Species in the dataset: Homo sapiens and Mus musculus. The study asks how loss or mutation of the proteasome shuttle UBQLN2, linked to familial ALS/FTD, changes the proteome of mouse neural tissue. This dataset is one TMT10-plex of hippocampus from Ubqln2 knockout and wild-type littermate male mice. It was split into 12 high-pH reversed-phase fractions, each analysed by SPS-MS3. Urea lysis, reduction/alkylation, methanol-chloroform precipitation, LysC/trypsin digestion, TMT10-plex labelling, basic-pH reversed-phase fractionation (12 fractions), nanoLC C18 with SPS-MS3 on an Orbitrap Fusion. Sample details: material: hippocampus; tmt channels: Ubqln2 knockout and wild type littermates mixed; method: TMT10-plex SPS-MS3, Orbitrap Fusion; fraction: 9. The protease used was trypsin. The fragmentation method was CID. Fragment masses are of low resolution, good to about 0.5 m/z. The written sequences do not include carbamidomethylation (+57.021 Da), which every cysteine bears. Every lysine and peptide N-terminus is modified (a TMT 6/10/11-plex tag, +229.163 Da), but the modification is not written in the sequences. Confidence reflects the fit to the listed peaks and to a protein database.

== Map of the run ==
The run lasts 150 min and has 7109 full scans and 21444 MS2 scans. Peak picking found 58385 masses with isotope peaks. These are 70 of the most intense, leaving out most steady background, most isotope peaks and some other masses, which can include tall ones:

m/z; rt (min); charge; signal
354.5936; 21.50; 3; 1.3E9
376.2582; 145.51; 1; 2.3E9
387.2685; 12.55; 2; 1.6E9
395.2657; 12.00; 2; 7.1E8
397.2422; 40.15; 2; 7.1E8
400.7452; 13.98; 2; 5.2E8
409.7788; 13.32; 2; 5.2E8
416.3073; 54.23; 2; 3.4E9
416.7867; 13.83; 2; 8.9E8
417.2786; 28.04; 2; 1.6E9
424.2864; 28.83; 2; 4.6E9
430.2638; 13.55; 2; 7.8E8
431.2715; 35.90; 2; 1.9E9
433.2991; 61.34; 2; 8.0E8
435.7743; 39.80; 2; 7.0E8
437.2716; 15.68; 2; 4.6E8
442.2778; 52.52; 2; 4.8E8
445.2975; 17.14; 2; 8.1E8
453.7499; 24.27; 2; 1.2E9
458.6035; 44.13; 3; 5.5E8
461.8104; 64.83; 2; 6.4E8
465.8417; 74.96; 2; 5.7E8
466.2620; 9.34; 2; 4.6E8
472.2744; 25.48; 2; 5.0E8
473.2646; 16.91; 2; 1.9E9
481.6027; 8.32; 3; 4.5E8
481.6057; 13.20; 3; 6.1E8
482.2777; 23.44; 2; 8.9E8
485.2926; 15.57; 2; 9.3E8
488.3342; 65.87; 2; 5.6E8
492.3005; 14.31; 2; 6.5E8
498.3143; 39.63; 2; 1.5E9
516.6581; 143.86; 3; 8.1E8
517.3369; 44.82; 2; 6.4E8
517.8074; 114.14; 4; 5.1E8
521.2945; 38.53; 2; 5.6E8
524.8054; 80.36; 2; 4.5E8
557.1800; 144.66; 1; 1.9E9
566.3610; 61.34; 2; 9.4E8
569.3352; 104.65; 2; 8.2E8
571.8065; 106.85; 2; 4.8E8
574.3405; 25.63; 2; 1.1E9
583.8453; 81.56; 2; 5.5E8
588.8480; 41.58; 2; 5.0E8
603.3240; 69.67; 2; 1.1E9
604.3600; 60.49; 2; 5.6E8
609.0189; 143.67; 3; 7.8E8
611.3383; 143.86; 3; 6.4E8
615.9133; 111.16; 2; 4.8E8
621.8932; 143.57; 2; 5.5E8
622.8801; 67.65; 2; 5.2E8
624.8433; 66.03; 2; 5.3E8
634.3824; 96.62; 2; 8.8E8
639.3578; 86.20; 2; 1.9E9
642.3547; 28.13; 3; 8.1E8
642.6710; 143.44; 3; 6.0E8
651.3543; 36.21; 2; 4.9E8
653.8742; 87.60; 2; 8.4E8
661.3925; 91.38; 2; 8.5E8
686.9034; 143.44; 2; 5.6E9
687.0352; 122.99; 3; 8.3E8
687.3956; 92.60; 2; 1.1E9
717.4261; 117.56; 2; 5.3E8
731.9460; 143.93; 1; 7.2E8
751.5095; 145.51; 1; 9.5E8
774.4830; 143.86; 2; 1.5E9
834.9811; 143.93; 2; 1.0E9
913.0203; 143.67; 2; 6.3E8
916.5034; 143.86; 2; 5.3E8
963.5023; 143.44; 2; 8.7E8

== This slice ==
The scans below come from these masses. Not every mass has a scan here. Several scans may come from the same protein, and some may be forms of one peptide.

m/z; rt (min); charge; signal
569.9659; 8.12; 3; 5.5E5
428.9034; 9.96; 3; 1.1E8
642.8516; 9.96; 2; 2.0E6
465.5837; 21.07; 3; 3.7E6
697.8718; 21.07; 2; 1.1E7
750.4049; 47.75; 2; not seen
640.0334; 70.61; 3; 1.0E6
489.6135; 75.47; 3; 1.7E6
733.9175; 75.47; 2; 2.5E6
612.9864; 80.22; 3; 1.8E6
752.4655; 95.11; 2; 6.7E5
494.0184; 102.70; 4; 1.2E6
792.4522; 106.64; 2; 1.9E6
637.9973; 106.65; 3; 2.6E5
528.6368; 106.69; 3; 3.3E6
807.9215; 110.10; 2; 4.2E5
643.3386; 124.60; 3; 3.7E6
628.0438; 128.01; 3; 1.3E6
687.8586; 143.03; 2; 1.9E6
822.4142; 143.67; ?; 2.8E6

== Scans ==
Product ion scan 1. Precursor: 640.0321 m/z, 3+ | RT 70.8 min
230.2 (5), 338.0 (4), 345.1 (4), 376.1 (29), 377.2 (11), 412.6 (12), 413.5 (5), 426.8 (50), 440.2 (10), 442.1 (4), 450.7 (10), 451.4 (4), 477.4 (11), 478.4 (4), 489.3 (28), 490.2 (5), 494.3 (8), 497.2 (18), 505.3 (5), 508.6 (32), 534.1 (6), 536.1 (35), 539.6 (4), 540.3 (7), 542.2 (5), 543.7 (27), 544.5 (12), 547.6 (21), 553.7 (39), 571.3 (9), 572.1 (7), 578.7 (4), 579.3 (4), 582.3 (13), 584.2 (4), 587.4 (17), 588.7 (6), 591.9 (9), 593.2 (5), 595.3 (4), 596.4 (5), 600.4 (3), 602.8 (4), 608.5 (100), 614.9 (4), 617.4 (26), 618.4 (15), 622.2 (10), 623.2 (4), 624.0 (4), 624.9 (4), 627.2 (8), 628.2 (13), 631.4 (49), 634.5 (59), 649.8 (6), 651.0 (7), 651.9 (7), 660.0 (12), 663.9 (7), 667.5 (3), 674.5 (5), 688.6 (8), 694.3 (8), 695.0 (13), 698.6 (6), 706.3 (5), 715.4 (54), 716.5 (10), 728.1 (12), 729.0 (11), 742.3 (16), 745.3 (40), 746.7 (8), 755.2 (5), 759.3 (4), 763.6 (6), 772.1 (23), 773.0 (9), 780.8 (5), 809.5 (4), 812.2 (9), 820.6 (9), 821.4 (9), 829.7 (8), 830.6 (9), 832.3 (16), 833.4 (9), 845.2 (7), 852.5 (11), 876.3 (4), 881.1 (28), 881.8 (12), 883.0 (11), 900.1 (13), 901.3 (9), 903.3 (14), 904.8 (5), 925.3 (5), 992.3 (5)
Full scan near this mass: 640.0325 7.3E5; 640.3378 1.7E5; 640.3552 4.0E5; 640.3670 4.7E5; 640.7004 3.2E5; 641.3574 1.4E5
Peptide candidates:
1. LVESGHYASQQIK	99%
Peak annotations:
m/z 376.1: y1 +K
m/z 489.3: y2 +I
m/z 617.4: y3 +Q
m/z 745.3: y4 +Q
m/z 832.3: y5 +S
m/z 903.3: y6 +A
m/z 442.1: b2 +LV
m/z 571.3: b3 +E
m/z 852.5: b6 +SGH
m/z 426.8: b6++
m/z 508.6: b7++ +Y
m/z 543.7: b8++ +A
m/z 587.4: b9++ +S
m/z 772.1: b12++ +QQI
m/z 715.4: b11++ or b5
m/z 490.2: y2 isotope
m/z 833.4: y5 isotope

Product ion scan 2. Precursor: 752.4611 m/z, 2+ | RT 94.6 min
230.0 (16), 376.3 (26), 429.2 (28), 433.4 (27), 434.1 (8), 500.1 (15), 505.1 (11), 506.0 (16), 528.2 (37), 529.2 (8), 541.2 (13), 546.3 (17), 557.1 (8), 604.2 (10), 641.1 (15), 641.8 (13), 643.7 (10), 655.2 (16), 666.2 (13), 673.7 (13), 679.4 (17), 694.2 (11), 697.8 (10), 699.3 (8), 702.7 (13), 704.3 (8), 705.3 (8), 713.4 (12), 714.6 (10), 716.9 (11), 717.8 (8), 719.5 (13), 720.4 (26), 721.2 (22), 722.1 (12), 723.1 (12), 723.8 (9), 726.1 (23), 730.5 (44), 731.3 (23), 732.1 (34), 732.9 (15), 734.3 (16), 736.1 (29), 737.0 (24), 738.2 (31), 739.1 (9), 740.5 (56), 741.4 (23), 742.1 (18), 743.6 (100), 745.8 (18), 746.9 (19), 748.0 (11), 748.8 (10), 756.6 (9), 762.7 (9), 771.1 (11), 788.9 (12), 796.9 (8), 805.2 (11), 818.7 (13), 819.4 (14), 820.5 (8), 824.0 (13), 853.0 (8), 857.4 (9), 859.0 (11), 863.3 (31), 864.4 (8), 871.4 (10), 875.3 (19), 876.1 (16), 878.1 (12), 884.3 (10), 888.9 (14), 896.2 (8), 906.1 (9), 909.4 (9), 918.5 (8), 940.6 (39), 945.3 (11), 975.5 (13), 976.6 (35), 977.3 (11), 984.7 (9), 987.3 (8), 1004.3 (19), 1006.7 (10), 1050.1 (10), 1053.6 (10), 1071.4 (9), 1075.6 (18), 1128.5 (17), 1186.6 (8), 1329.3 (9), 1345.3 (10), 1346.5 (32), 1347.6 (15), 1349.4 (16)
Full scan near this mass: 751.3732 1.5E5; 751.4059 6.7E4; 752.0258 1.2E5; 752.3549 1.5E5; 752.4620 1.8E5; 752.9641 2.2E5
Peptide candidates:
1. AQVIDTTIGK	99%
Peak annotations:
m/z 376.3: y1 +K
m/z 433.4: y2 +G
m/z 546.3: y3 +I
m/z 863.3: y6 +DTT
m/z 976.6: y7 +I
m/z 1075.6: y8 +V
m/z 429.2: b2 +AQ
m/z 528.2: b3 +V
m/z 756.6: b5 +ID
m/z 857.4: b6 +T
m/z 1071.4: b8 +TI
m/z 1128.5: b9 +G
m/z 1186.6: y9-NH3
m/z 940.6: b7-H2O
m/z 1053.6: b8-H2O
m/z 743.6: prec-H2O++
m/z 529.2: b3 isotope
m/z 864.4: y6 isotope

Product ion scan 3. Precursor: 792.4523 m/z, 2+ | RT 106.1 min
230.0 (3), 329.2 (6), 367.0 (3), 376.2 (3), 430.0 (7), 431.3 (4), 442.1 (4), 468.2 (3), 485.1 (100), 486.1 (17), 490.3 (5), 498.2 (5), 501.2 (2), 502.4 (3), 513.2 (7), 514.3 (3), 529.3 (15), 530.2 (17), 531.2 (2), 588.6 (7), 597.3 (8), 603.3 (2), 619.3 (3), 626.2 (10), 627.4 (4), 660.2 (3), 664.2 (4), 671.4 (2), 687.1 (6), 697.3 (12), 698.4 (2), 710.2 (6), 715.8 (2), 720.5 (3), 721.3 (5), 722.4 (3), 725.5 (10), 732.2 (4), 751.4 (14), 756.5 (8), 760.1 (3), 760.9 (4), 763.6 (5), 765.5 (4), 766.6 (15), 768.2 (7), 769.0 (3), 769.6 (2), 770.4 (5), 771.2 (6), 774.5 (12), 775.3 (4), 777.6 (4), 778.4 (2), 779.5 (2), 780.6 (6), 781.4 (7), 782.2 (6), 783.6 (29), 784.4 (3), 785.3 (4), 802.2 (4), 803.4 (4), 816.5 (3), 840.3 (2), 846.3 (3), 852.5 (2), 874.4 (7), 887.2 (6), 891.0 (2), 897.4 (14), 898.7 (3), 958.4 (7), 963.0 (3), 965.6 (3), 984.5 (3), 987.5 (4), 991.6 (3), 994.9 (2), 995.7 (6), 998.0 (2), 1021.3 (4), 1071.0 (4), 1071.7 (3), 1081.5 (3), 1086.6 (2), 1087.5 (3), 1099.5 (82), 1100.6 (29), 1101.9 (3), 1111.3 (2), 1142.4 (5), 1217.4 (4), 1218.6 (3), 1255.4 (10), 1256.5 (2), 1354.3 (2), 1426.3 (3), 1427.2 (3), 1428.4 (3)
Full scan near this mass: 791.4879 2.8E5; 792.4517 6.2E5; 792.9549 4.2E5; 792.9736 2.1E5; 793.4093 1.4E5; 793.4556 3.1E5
Peptide candidates:
1. VLALAAESDPNVR	99%
Peak annotations:
m/z 687.1: y6
m/z 887.2: y8 +AE
m/z 958.4: y9 +A
m/z 1142.4: y11 +AL
m/z 1255.4: y12 +L
m/z 329.2: b1 +V
m/z 442.1: b2 +L
m/z 513.2: b3 +A
m/z 626.2: b4 +L
m/z 697.3: b5 +A
m/z 768.2: b6 +A
m/z 897.4: b7 +E
m/z 984.5: b8 +S
m/z 1099.5: b9 +D
m/z 1081.5: b9-H2O
m/z 485.1: y4 or a3
m/z 783.6: prec-H2O++
m/z 514.3: b3 isotope
m/z 627.4: b4 isotope
m/z 698.4: b5 isotope
m/z 1100.6: b9 isotope
m/z 1256.5: y12 isotope

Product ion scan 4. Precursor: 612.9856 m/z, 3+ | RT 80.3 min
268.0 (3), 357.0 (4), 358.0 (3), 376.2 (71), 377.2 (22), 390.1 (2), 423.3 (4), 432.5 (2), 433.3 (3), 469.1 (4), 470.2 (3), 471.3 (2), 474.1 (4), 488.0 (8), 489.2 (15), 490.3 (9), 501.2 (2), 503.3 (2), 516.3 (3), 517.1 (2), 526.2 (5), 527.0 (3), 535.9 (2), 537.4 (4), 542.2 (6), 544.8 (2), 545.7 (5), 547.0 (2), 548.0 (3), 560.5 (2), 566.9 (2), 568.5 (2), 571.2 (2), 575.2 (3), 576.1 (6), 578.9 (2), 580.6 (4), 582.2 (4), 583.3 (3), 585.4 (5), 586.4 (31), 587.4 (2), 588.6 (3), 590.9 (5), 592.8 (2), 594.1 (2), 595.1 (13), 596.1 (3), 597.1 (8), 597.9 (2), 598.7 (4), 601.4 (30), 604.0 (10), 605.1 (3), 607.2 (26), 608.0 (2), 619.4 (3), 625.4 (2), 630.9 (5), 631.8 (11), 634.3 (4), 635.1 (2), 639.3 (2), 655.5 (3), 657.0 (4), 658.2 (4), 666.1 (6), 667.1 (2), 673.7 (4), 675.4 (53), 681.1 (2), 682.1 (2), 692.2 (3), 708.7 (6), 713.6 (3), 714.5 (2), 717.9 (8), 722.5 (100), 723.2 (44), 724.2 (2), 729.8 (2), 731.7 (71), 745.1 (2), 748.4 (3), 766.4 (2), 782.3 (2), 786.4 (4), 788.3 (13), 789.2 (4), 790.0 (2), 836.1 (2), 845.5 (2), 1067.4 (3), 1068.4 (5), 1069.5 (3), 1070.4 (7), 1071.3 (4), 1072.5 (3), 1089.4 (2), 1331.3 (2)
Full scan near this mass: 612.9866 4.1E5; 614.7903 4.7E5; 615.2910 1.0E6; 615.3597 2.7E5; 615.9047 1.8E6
Peptide candidates:
1. LEGQMGEDGN[+0.9840]SIK	95%
Peak annotations:
m/z 376.2: y1 +K
m/z 489.2: y2 +I
m/z 576.1: y3 +S
m/z 788.3: b5
m/z 1089.4: b8 +GED
m/z 631.8: b10++ +GN[+0.9840]
m/z 731.7: b12++ +SI
m/z 722.5: b12-H2O++
m/z 501.2: a3
m/z 607.2: prec-H2O+++
m/z 377.2: y1 isotope
m/z 789.2: b5 isotope

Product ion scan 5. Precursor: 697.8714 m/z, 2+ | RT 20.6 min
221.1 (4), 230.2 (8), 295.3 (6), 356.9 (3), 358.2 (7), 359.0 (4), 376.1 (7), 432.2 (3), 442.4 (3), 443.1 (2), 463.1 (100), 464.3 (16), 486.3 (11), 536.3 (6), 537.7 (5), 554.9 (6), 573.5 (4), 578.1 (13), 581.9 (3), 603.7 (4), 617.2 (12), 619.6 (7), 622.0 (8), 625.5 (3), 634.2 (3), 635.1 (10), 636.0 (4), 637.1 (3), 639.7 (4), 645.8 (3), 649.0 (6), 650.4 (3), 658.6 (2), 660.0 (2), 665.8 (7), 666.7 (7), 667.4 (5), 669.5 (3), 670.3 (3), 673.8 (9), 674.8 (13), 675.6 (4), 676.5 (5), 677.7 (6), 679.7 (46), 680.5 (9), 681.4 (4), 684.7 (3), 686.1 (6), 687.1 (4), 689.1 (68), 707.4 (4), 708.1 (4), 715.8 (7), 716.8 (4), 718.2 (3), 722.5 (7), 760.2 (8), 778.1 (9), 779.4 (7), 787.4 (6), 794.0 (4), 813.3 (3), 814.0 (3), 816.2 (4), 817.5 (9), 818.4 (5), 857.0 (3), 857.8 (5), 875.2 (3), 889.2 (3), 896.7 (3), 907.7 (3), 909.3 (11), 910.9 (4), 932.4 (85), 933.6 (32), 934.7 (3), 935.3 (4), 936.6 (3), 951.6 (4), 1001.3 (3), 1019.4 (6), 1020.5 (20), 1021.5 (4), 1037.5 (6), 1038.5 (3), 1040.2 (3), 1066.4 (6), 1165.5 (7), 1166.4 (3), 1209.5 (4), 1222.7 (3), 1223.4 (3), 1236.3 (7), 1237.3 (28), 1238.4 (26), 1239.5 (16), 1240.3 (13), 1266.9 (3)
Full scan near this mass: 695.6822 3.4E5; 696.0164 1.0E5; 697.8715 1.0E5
Peptide candidates:
1. QQMAEDSK	99%
Peak annotations:
m/z 376.1: y1 +K
m/z 463.1: y2 +S
m/z 578.1: y3 +D
m/z 707.4: y4 +E
m/z 778.1: y5 +A
m/z 909.3: y6 +M
m/z 1037.5: y7 +Q
m/z 486.3: b2 +QQ
m/z 617.2: b3 +M
m/z 817.5: b5 +AE
m/z 932.4: b6 +D
m/z 760.2: y5-H2O
m/z 1020.5: y7-NH3
m/z 670.3: b4-H2O
m/z 1001.3: b7-H2O
m/z 689.1: prec-H2O++
m/z 464.3: y2 isotope
m/z 818.4: b5 isotope
m/z 1021.5: y7-NH3 isotope
m/z 1038.5: y7 isotope

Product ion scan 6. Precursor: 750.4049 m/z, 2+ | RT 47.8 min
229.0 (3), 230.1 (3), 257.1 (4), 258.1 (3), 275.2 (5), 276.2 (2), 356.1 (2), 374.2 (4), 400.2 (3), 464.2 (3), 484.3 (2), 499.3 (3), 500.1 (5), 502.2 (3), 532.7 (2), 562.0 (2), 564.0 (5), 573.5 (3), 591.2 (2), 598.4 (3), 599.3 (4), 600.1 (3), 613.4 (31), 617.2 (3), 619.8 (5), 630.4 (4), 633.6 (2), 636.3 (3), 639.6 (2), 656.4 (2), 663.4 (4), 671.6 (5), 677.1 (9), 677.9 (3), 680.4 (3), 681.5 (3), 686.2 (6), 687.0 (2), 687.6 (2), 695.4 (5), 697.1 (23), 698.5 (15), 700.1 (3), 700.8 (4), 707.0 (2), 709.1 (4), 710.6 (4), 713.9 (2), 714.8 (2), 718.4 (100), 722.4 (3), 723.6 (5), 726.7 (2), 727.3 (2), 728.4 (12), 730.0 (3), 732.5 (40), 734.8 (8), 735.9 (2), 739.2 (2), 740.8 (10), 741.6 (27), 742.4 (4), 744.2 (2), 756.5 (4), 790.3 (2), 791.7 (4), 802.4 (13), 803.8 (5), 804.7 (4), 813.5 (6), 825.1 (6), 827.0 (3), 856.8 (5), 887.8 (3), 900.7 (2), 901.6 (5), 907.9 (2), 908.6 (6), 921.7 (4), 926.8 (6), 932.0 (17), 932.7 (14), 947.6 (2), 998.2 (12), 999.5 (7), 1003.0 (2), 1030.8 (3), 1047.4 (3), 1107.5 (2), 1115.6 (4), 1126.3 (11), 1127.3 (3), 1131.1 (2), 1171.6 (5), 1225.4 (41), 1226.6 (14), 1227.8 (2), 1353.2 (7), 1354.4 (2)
Peptide candidates:
1. VAAQVDGGAQVQQ	99%
Peak annotations:
m/z 275.2: y2 +QQ
m/z 374.2: y3 +V
m/z 502.2: y4 +Q
m/z 630.4: y6 +GA
m/z 802.4: y8 +DG
m/z 901.6: y9 +V
m/z 1171.6: y12 +AAQ
m/z 400.2: b2 +VA
m/z 599.3: b4 +AQ
m/z 698.5: b5 +V
m/z 813.5: b6 +D
m/z 998.2: b9 +GGA
m/z 1225.4: b11 +QV
m/z 257.1: y2-H2O
m/z 484.3: y4-H2O
m/z 613.4: y6-NH3
m/z 680.4: b5-H2O
m/z 741.6: prec-H2O++
m/z 1226.6: b11 isotope

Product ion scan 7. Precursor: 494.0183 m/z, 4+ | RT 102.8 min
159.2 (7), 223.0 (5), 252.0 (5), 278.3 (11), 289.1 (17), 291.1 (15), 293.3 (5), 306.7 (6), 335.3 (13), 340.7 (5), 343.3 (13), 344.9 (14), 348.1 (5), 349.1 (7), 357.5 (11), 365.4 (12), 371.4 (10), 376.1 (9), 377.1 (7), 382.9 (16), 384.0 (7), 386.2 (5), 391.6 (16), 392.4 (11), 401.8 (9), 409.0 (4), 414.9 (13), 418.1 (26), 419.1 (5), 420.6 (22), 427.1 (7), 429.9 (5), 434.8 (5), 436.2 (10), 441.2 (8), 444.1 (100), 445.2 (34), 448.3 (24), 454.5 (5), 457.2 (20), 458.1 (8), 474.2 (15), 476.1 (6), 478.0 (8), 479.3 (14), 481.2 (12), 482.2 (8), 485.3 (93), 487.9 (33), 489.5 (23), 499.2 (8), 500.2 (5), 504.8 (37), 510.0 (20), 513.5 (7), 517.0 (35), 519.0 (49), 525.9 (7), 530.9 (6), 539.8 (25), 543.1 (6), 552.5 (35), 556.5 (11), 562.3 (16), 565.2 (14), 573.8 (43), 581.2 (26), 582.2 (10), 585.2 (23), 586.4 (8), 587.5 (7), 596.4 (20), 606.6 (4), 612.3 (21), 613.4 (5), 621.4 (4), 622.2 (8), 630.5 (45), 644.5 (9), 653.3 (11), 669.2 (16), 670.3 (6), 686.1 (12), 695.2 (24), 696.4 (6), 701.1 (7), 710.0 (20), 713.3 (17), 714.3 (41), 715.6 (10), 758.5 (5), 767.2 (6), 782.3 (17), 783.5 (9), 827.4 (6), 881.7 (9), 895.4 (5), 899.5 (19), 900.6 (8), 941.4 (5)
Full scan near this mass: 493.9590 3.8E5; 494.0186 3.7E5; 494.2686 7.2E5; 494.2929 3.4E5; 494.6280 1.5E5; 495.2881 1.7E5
Peptide candidates:
1. LNQELNHILGGHENR	99%
Peak annotations:
m/z 289.1: y2 +NR
m/z 418.1: y3 +E
m/z 612.3: y5 +GH
m/z 669.2: y6 +G
m/z 335.3: y6++
m/z 782.3: y7 +L
m/z 391.6: y7++
m/z 895.4: y8 +I
m/z 448.3: y8++
m/z 517.0: y9++ +H
m/z 573.8: y10++ +N
m/z 630.5: y11++ +L
m/z 343.3: b1 +L
m/z 457.2: b2 +N
m/z 585.2: b3 +Q
m/z 714.3: b4 +E
m/z 827.4: b5 +L
m/z 941.4: b6 +N
m/z 539.8: b7++ +H
m/z 596.4: b8++ +I
m/z 653.3: b9++ +L
m/z 710.0: b11++ +GG
m/z 489.5: prec-H2O++++
m/z 419.1: y3 isotope
m/z 458.1: b2 isotope
m/z 586.4: b3 isotope
m/z 613.4: y5 isotope
m/z 670.3: y6 isotope

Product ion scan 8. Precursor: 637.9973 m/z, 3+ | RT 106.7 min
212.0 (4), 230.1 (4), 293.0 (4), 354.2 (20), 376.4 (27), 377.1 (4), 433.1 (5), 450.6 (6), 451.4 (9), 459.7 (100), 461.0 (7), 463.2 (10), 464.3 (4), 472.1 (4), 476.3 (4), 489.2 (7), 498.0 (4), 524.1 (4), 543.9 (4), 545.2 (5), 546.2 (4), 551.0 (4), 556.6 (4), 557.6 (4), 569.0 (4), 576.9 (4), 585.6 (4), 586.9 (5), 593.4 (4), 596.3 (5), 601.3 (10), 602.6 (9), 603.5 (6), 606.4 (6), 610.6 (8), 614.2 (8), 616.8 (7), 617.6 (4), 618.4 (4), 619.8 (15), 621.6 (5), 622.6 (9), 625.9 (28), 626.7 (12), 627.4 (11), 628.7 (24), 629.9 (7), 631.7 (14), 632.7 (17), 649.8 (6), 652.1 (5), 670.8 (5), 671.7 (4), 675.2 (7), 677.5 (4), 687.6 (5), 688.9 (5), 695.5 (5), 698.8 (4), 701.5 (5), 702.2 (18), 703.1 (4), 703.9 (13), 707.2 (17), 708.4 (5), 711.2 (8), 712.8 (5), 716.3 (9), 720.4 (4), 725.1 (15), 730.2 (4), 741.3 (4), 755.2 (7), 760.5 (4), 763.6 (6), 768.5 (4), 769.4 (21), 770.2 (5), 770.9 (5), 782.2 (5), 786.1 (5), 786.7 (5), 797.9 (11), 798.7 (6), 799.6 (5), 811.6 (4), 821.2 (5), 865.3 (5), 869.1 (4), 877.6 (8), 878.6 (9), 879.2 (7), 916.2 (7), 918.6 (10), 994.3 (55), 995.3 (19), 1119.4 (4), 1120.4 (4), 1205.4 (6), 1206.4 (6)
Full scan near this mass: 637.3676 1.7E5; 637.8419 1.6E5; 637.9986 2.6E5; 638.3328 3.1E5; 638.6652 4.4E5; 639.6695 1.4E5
Peptide candidates:
1. DEEVYEPNPFSK	99%
Peak annotations:
m/z 376.4: y1 +K
m/z 463.2: y2 +S
m/z 707.2: y4 +PF
m/z 354.2: y4++
m/z 918.6: y6 +PN
m/z 459.7: y6++
m/z 702.2: b4
m/z 865.3: b5 +Y
m/z 994.3: b6 +E
m/z 1205.4: b8 +PN
m/z 725.1: b10++ +PF
m/z 769.4: b11++ +S
m/z 716.3: b10-H2O++
m/z 464.3: y2 isotope
m/z 703.1: b4 isotope
m/z 995.3: b6 isotope
m/z 1206.4: b8 isotope

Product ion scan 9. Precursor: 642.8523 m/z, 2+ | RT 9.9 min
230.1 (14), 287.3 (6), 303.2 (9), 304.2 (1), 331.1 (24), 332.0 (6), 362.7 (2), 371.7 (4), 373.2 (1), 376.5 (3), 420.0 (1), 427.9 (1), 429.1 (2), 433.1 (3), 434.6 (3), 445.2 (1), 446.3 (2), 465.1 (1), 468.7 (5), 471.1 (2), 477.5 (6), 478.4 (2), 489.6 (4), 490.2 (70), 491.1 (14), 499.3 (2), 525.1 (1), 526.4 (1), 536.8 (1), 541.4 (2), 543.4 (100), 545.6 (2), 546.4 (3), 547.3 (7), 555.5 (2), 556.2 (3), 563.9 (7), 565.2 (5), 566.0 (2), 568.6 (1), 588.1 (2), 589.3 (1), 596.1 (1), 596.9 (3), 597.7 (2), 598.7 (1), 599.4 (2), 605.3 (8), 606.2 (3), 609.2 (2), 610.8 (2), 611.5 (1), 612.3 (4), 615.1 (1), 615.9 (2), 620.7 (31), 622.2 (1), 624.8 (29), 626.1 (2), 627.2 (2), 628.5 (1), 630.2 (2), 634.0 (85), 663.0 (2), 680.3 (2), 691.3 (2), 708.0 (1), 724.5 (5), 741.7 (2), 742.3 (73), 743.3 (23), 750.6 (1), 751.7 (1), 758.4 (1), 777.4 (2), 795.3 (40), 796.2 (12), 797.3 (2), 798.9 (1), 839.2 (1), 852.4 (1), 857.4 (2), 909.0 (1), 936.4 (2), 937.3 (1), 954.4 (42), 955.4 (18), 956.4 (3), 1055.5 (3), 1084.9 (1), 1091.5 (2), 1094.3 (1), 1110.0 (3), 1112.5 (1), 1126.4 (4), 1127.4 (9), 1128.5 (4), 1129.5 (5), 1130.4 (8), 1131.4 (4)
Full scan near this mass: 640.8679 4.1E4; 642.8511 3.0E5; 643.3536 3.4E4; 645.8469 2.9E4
Peptide candidates:
1. TPN[+0.9840]HDGGK	99%
Peak annotations:
m/z 433.1: y2 +GK
m/z 490.2: y3 +G
m/z 605.3: y4 +D
m/z 742.3: y5 +H
m/z 371.7: y5++
m/z 954.4: y7 +PN[+0.9840]
m/z 331.1: b1 +T
m/z 543.4: b3 +PN[+0.9840]
m/z 680.3: b4 +H
m/z 795.3: b5 +D
m/z 936.4: y7-H2O
m/z 777.4: b5-H2O
m/z 303.2: y4++ or a1
m/z 634.0: prec-H2O++
m/z 491.1: y3 isotope
m/z 606.2: y4 isotope
m/z 743.3: y5 isotope
m/z 796.2: b5 isotope
m/z 937.3: y7-H2O isotope
m/z 955.4: y7 isotope

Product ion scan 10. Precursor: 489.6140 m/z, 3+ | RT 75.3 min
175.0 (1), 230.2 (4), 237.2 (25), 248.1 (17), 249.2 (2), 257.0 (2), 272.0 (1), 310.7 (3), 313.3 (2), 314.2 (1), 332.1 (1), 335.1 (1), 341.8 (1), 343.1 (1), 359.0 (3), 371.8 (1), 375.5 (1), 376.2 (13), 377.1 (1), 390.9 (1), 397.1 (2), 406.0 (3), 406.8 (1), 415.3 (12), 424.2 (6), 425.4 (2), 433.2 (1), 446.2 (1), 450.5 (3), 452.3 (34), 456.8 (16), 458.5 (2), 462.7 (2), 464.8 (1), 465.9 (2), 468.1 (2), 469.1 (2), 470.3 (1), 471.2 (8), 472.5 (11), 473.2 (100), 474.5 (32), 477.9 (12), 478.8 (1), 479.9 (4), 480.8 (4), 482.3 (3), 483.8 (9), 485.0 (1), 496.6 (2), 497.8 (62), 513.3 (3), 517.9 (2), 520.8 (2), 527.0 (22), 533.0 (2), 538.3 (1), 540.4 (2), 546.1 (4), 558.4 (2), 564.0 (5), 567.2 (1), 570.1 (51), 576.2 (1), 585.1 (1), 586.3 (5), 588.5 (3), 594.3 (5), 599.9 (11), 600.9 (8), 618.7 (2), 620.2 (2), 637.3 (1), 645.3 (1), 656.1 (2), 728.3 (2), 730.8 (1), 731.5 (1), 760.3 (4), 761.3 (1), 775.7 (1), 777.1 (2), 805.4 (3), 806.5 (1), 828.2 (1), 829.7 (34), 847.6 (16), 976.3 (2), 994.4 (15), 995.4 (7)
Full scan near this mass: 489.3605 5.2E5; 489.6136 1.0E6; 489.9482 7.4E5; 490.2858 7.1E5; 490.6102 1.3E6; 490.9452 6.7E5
Peptide candidates:
1. IQSSDSFPK	99%
Peak annotations:
m/z 376.2: y1 +K
m/z 473.2: y2 +P
m/z 237.2: y2++
m/z 310.7: y3++ +F
m/z 471.2: b2 +IQ
m/z 558.4: b3 +S
m/z 760.3: b5 +SD
m/z 847.6: b6 +S
m/z 424.2: b6++
m/z 994.4: b7 +F
m/z 497.8: b7++
m/z 805.4: y5-NH3
m/z 540.4: b3-H2O
m/z 415.3: b6-H2O++
m/z 483.8: prec-H2O+++
m/z 377.1: y1 isotope
m/z 761.3: b5 isotope
m/z 806.5: y5-NH3 isotope
m/z 995.4: b7 isotope

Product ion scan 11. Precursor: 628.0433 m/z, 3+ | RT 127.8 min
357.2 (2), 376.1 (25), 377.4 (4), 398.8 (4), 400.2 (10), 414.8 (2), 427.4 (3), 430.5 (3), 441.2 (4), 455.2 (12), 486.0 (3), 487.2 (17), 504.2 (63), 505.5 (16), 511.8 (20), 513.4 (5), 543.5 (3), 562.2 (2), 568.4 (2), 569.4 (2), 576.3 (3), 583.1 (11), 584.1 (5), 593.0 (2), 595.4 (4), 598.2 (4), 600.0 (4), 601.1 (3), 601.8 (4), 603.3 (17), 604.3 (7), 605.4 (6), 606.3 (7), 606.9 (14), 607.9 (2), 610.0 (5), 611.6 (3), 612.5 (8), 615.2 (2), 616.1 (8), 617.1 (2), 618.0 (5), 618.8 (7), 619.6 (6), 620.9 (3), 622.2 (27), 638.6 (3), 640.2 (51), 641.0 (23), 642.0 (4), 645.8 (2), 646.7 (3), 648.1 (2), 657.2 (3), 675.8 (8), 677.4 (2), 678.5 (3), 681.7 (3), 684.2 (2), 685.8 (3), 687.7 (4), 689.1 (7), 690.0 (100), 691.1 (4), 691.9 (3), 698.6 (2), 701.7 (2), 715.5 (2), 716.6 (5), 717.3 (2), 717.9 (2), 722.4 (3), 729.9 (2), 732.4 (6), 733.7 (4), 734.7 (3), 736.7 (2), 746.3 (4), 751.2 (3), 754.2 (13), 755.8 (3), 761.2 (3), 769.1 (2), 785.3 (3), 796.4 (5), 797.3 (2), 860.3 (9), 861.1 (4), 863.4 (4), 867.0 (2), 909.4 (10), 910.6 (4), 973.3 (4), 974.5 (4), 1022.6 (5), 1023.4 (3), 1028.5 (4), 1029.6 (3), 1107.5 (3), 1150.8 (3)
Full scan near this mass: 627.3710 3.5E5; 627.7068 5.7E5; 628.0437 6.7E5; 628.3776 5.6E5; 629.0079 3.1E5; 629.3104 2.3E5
Peptide candidates:
1. GIPANNIIQEVQK	99%
Peak annotations:
m/z 376.1: y1 +K
m/z 504.2: y2 +Q
m/z 603.3: y3 +V
m/z 732.4: y4 +E
m/z 860.3: y5 +Q
m/z 487.2: y6++ +I
m/z 400.2: b2 +GI
m/z 796.4: b6
m/z 909.4: b7 +I
m/z 455.2: b7++
m/z 1022.6: b8 +I
m/z 511.8: b8++
m/z 640.2: b10++ +QE
m/z 690.0: b11++ +V
m/z 754.2: b12++ +Q
m/z 622.2: prec-H2O+++
m/z 604.3: y3 isotope
m/z 797.3: b6 isotope
m/z 861.1: y5 isotope
m/z 910.6: b7 isotope
m/z 1023.4: b8 isotope

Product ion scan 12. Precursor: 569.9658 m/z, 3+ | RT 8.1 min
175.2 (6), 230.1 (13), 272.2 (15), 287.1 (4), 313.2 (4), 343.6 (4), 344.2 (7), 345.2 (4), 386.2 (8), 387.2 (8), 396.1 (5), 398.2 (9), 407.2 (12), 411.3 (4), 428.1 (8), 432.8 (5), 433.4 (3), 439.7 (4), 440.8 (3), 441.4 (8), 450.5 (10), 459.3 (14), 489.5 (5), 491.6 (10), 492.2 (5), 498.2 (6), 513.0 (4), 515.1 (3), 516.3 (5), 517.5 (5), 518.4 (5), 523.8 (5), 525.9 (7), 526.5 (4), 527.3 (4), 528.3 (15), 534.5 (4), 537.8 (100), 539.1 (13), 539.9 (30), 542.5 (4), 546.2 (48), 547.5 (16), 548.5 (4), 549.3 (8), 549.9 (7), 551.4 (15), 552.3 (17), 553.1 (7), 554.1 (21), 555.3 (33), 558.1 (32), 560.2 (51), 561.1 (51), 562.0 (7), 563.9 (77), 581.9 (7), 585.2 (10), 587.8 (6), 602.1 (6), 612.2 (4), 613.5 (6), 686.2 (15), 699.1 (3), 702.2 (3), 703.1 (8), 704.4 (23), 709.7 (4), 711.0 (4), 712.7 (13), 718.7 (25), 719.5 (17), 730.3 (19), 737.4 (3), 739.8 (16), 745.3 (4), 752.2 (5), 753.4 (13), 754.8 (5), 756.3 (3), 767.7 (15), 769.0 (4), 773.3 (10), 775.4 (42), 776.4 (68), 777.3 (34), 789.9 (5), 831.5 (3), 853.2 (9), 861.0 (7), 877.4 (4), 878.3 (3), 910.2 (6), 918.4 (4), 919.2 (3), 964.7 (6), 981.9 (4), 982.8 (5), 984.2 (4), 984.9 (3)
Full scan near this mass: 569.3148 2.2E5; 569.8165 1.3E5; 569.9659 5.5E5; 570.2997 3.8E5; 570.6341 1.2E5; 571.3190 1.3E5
Peptide candidates:
1. ASASPSTSSTSSRPR	99%
Peak annotations:
m/z 272.2: y2 +PR
m/z 703.1: y6
m/z 877.4: y8 +SS
m/z 704.4: y14++
m/z 459.3: b3 +ASA
m/z 546.2: b4 +S
m/z 730.3: b6 +PS
m/z 831.5: b7 +T
m/z 918.4: b8 +S
m/z 554.1: b10++ +ST
m/z 718.7: b13++ +SSR
m/z 767.7: b14++ +P
m/z 585.2: y5-NH3
m/z 528.3: b4-H2O
m/z 407.2: b7-H2O++
m/z 563.9: prec-H2O+++

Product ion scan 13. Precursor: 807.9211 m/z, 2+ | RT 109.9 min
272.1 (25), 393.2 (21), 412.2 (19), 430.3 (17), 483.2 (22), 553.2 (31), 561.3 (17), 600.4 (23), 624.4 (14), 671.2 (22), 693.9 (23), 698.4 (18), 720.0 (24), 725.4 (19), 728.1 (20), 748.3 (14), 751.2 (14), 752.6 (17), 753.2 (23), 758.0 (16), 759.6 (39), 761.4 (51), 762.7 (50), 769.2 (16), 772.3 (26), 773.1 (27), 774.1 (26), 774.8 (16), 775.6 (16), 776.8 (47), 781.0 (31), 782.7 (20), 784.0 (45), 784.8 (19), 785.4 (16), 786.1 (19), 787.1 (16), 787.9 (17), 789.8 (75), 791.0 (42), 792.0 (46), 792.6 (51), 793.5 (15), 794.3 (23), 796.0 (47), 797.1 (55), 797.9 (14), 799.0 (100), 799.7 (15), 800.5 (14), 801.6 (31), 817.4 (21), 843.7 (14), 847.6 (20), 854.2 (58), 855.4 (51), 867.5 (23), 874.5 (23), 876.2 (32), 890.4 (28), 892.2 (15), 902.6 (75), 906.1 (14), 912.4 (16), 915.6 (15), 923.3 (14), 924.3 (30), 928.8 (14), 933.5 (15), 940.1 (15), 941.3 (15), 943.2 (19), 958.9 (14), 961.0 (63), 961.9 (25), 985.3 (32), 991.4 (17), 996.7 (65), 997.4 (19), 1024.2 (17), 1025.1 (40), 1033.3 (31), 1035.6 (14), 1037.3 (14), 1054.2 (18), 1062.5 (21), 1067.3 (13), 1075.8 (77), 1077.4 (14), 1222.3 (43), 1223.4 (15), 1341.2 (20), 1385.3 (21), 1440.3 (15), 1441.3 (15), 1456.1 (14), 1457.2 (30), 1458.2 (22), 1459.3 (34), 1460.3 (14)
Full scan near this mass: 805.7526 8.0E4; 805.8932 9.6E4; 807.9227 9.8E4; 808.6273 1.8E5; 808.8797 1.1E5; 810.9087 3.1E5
Peptide candidates:
1. YCATESLSSLVR	90%
Peak annotations:
m/z 561.3: y5
m/z 761.4: y7 +SL
m/z 890.4: y8 +E
m/z 991.4: y9 +T
m/z 1062.5: y10 +A
m/z 1222.3: y11 +C
m/z 393.2: b1 +Y
m/z 553.2: b2 +C
m/z 725.4: b4 +AT
m/z 854.2: b5 +E
m/z 941.3: b6 +S
m/z 1054.2: b7 +L
m/z 923.3: b6-H2O
m/z 799.0: prec-H2O++
m/z 1223.4: y11 isotope

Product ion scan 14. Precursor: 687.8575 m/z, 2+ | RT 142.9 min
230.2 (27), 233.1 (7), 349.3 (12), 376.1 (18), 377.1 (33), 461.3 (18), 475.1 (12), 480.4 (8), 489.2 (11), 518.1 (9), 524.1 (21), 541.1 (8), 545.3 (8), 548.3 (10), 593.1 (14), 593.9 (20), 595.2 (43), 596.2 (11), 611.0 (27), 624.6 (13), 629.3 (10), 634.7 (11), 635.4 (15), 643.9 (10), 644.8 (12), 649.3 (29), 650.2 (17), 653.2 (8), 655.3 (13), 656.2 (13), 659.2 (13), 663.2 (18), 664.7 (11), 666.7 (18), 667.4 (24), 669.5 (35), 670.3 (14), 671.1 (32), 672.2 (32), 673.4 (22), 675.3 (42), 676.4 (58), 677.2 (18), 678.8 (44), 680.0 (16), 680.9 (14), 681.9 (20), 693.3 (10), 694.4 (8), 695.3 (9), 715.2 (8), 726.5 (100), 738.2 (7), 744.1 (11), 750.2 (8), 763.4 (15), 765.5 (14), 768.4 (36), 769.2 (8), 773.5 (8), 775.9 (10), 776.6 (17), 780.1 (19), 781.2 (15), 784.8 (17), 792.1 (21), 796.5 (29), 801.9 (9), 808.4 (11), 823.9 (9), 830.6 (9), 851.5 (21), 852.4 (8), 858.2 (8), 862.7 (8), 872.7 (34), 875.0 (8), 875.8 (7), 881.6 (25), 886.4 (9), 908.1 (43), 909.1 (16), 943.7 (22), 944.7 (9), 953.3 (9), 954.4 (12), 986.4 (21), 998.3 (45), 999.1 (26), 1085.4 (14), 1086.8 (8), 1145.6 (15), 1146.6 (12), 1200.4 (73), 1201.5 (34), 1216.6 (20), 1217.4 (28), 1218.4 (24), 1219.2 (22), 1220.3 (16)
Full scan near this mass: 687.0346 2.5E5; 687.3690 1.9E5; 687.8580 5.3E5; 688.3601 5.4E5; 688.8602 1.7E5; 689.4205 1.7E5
Peptide candidates:
1. FFAMPYVDR	99%
Peak annotations:
m/z 649.3: y5
m/z 780.1: y6 +M
m/z 851.5: y7 +A
m/z 998.3: y8 +F
m/z 377.1: b1 +F
m/z 524.1: b2 +F
m/z 595.2: b3 +A
m/z 726.5: b4 +M
m/z 986.4: b6 +PY
m/z 1085.4: b7 +V
m/z 1200.4: b8 +D
m/z 678.8: prec-H2O++
m/z 596.2: b3 isotope
m/z 852.4: y7 isotope
m/z 999.1: y8 isotope
m/z 1201.5: b8 isotope

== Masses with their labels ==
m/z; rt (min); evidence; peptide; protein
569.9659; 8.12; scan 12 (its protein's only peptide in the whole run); ASASPSTSSTSSRPR; Phactr2 (rests on one peptide)
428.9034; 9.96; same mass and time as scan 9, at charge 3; TPN[+0.9840]HDGGK; Ncam1
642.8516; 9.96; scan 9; TPN[+0.9840]HDGGK; Ncam1
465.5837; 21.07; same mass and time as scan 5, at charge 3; QQMAEDSK; Fnbp1
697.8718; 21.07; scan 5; QQMAEDSK; Fnbp1
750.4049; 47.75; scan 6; VAAQVDGGAQVQQ; Ap2a1
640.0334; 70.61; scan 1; LVESGHYASQQIK; Trio
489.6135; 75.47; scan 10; IQSSDSFPK; Trio
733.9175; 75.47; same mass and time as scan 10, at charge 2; IQSSDSFPK; Trio
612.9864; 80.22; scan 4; LEGQMGEDGN[+0.9840]SIK; Ncam1
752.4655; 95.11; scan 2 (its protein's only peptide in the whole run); AQVIDTTIGK; Cdh19 (rests on one peptide)
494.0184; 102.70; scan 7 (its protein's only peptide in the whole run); LNQELNHILGGHENR; Ccdc149 (rests on one peptide)
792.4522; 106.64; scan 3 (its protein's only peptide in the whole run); VLALAAESDPNVR; Nrxn2 (rests on one peptide)
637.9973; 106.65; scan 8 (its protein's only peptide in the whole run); DEEVYEPNPFSK; Mlip (rests on one peptide)
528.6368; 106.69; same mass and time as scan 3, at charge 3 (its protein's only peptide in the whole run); VLALAAESDPNVR; Nrxn2 (rests on one peptide)
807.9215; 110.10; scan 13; YCATESLSSLVR; Abca5
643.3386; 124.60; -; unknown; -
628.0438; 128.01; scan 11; GIPANNIIQEVQK; Abca5
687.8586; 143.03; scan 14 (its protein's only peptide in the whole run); FFAMPYVDR; Mrpl47 (rests on one peptide)
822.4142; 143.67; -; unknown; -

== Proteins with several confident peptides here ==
- Scans 1 and 10: 2 peptides of Triple functional domain protein (Trio, Q0KL02). These scans cover residues 286-294 and 408-420 of its 3102 residues.
- Scans 4 and 9: 2 peptides of Neural cell adhesion molecule 1 (Ncam1, P13595). These scans cover residues 607-619 and 788-795 of its 1115 residues.
- Scans 11 and 13: 2 peptides of Cholesterol transporter ABCA5 (Abca5, Q8K448). These scans cover residues 585-597 and 717-728 of its 1642 residues.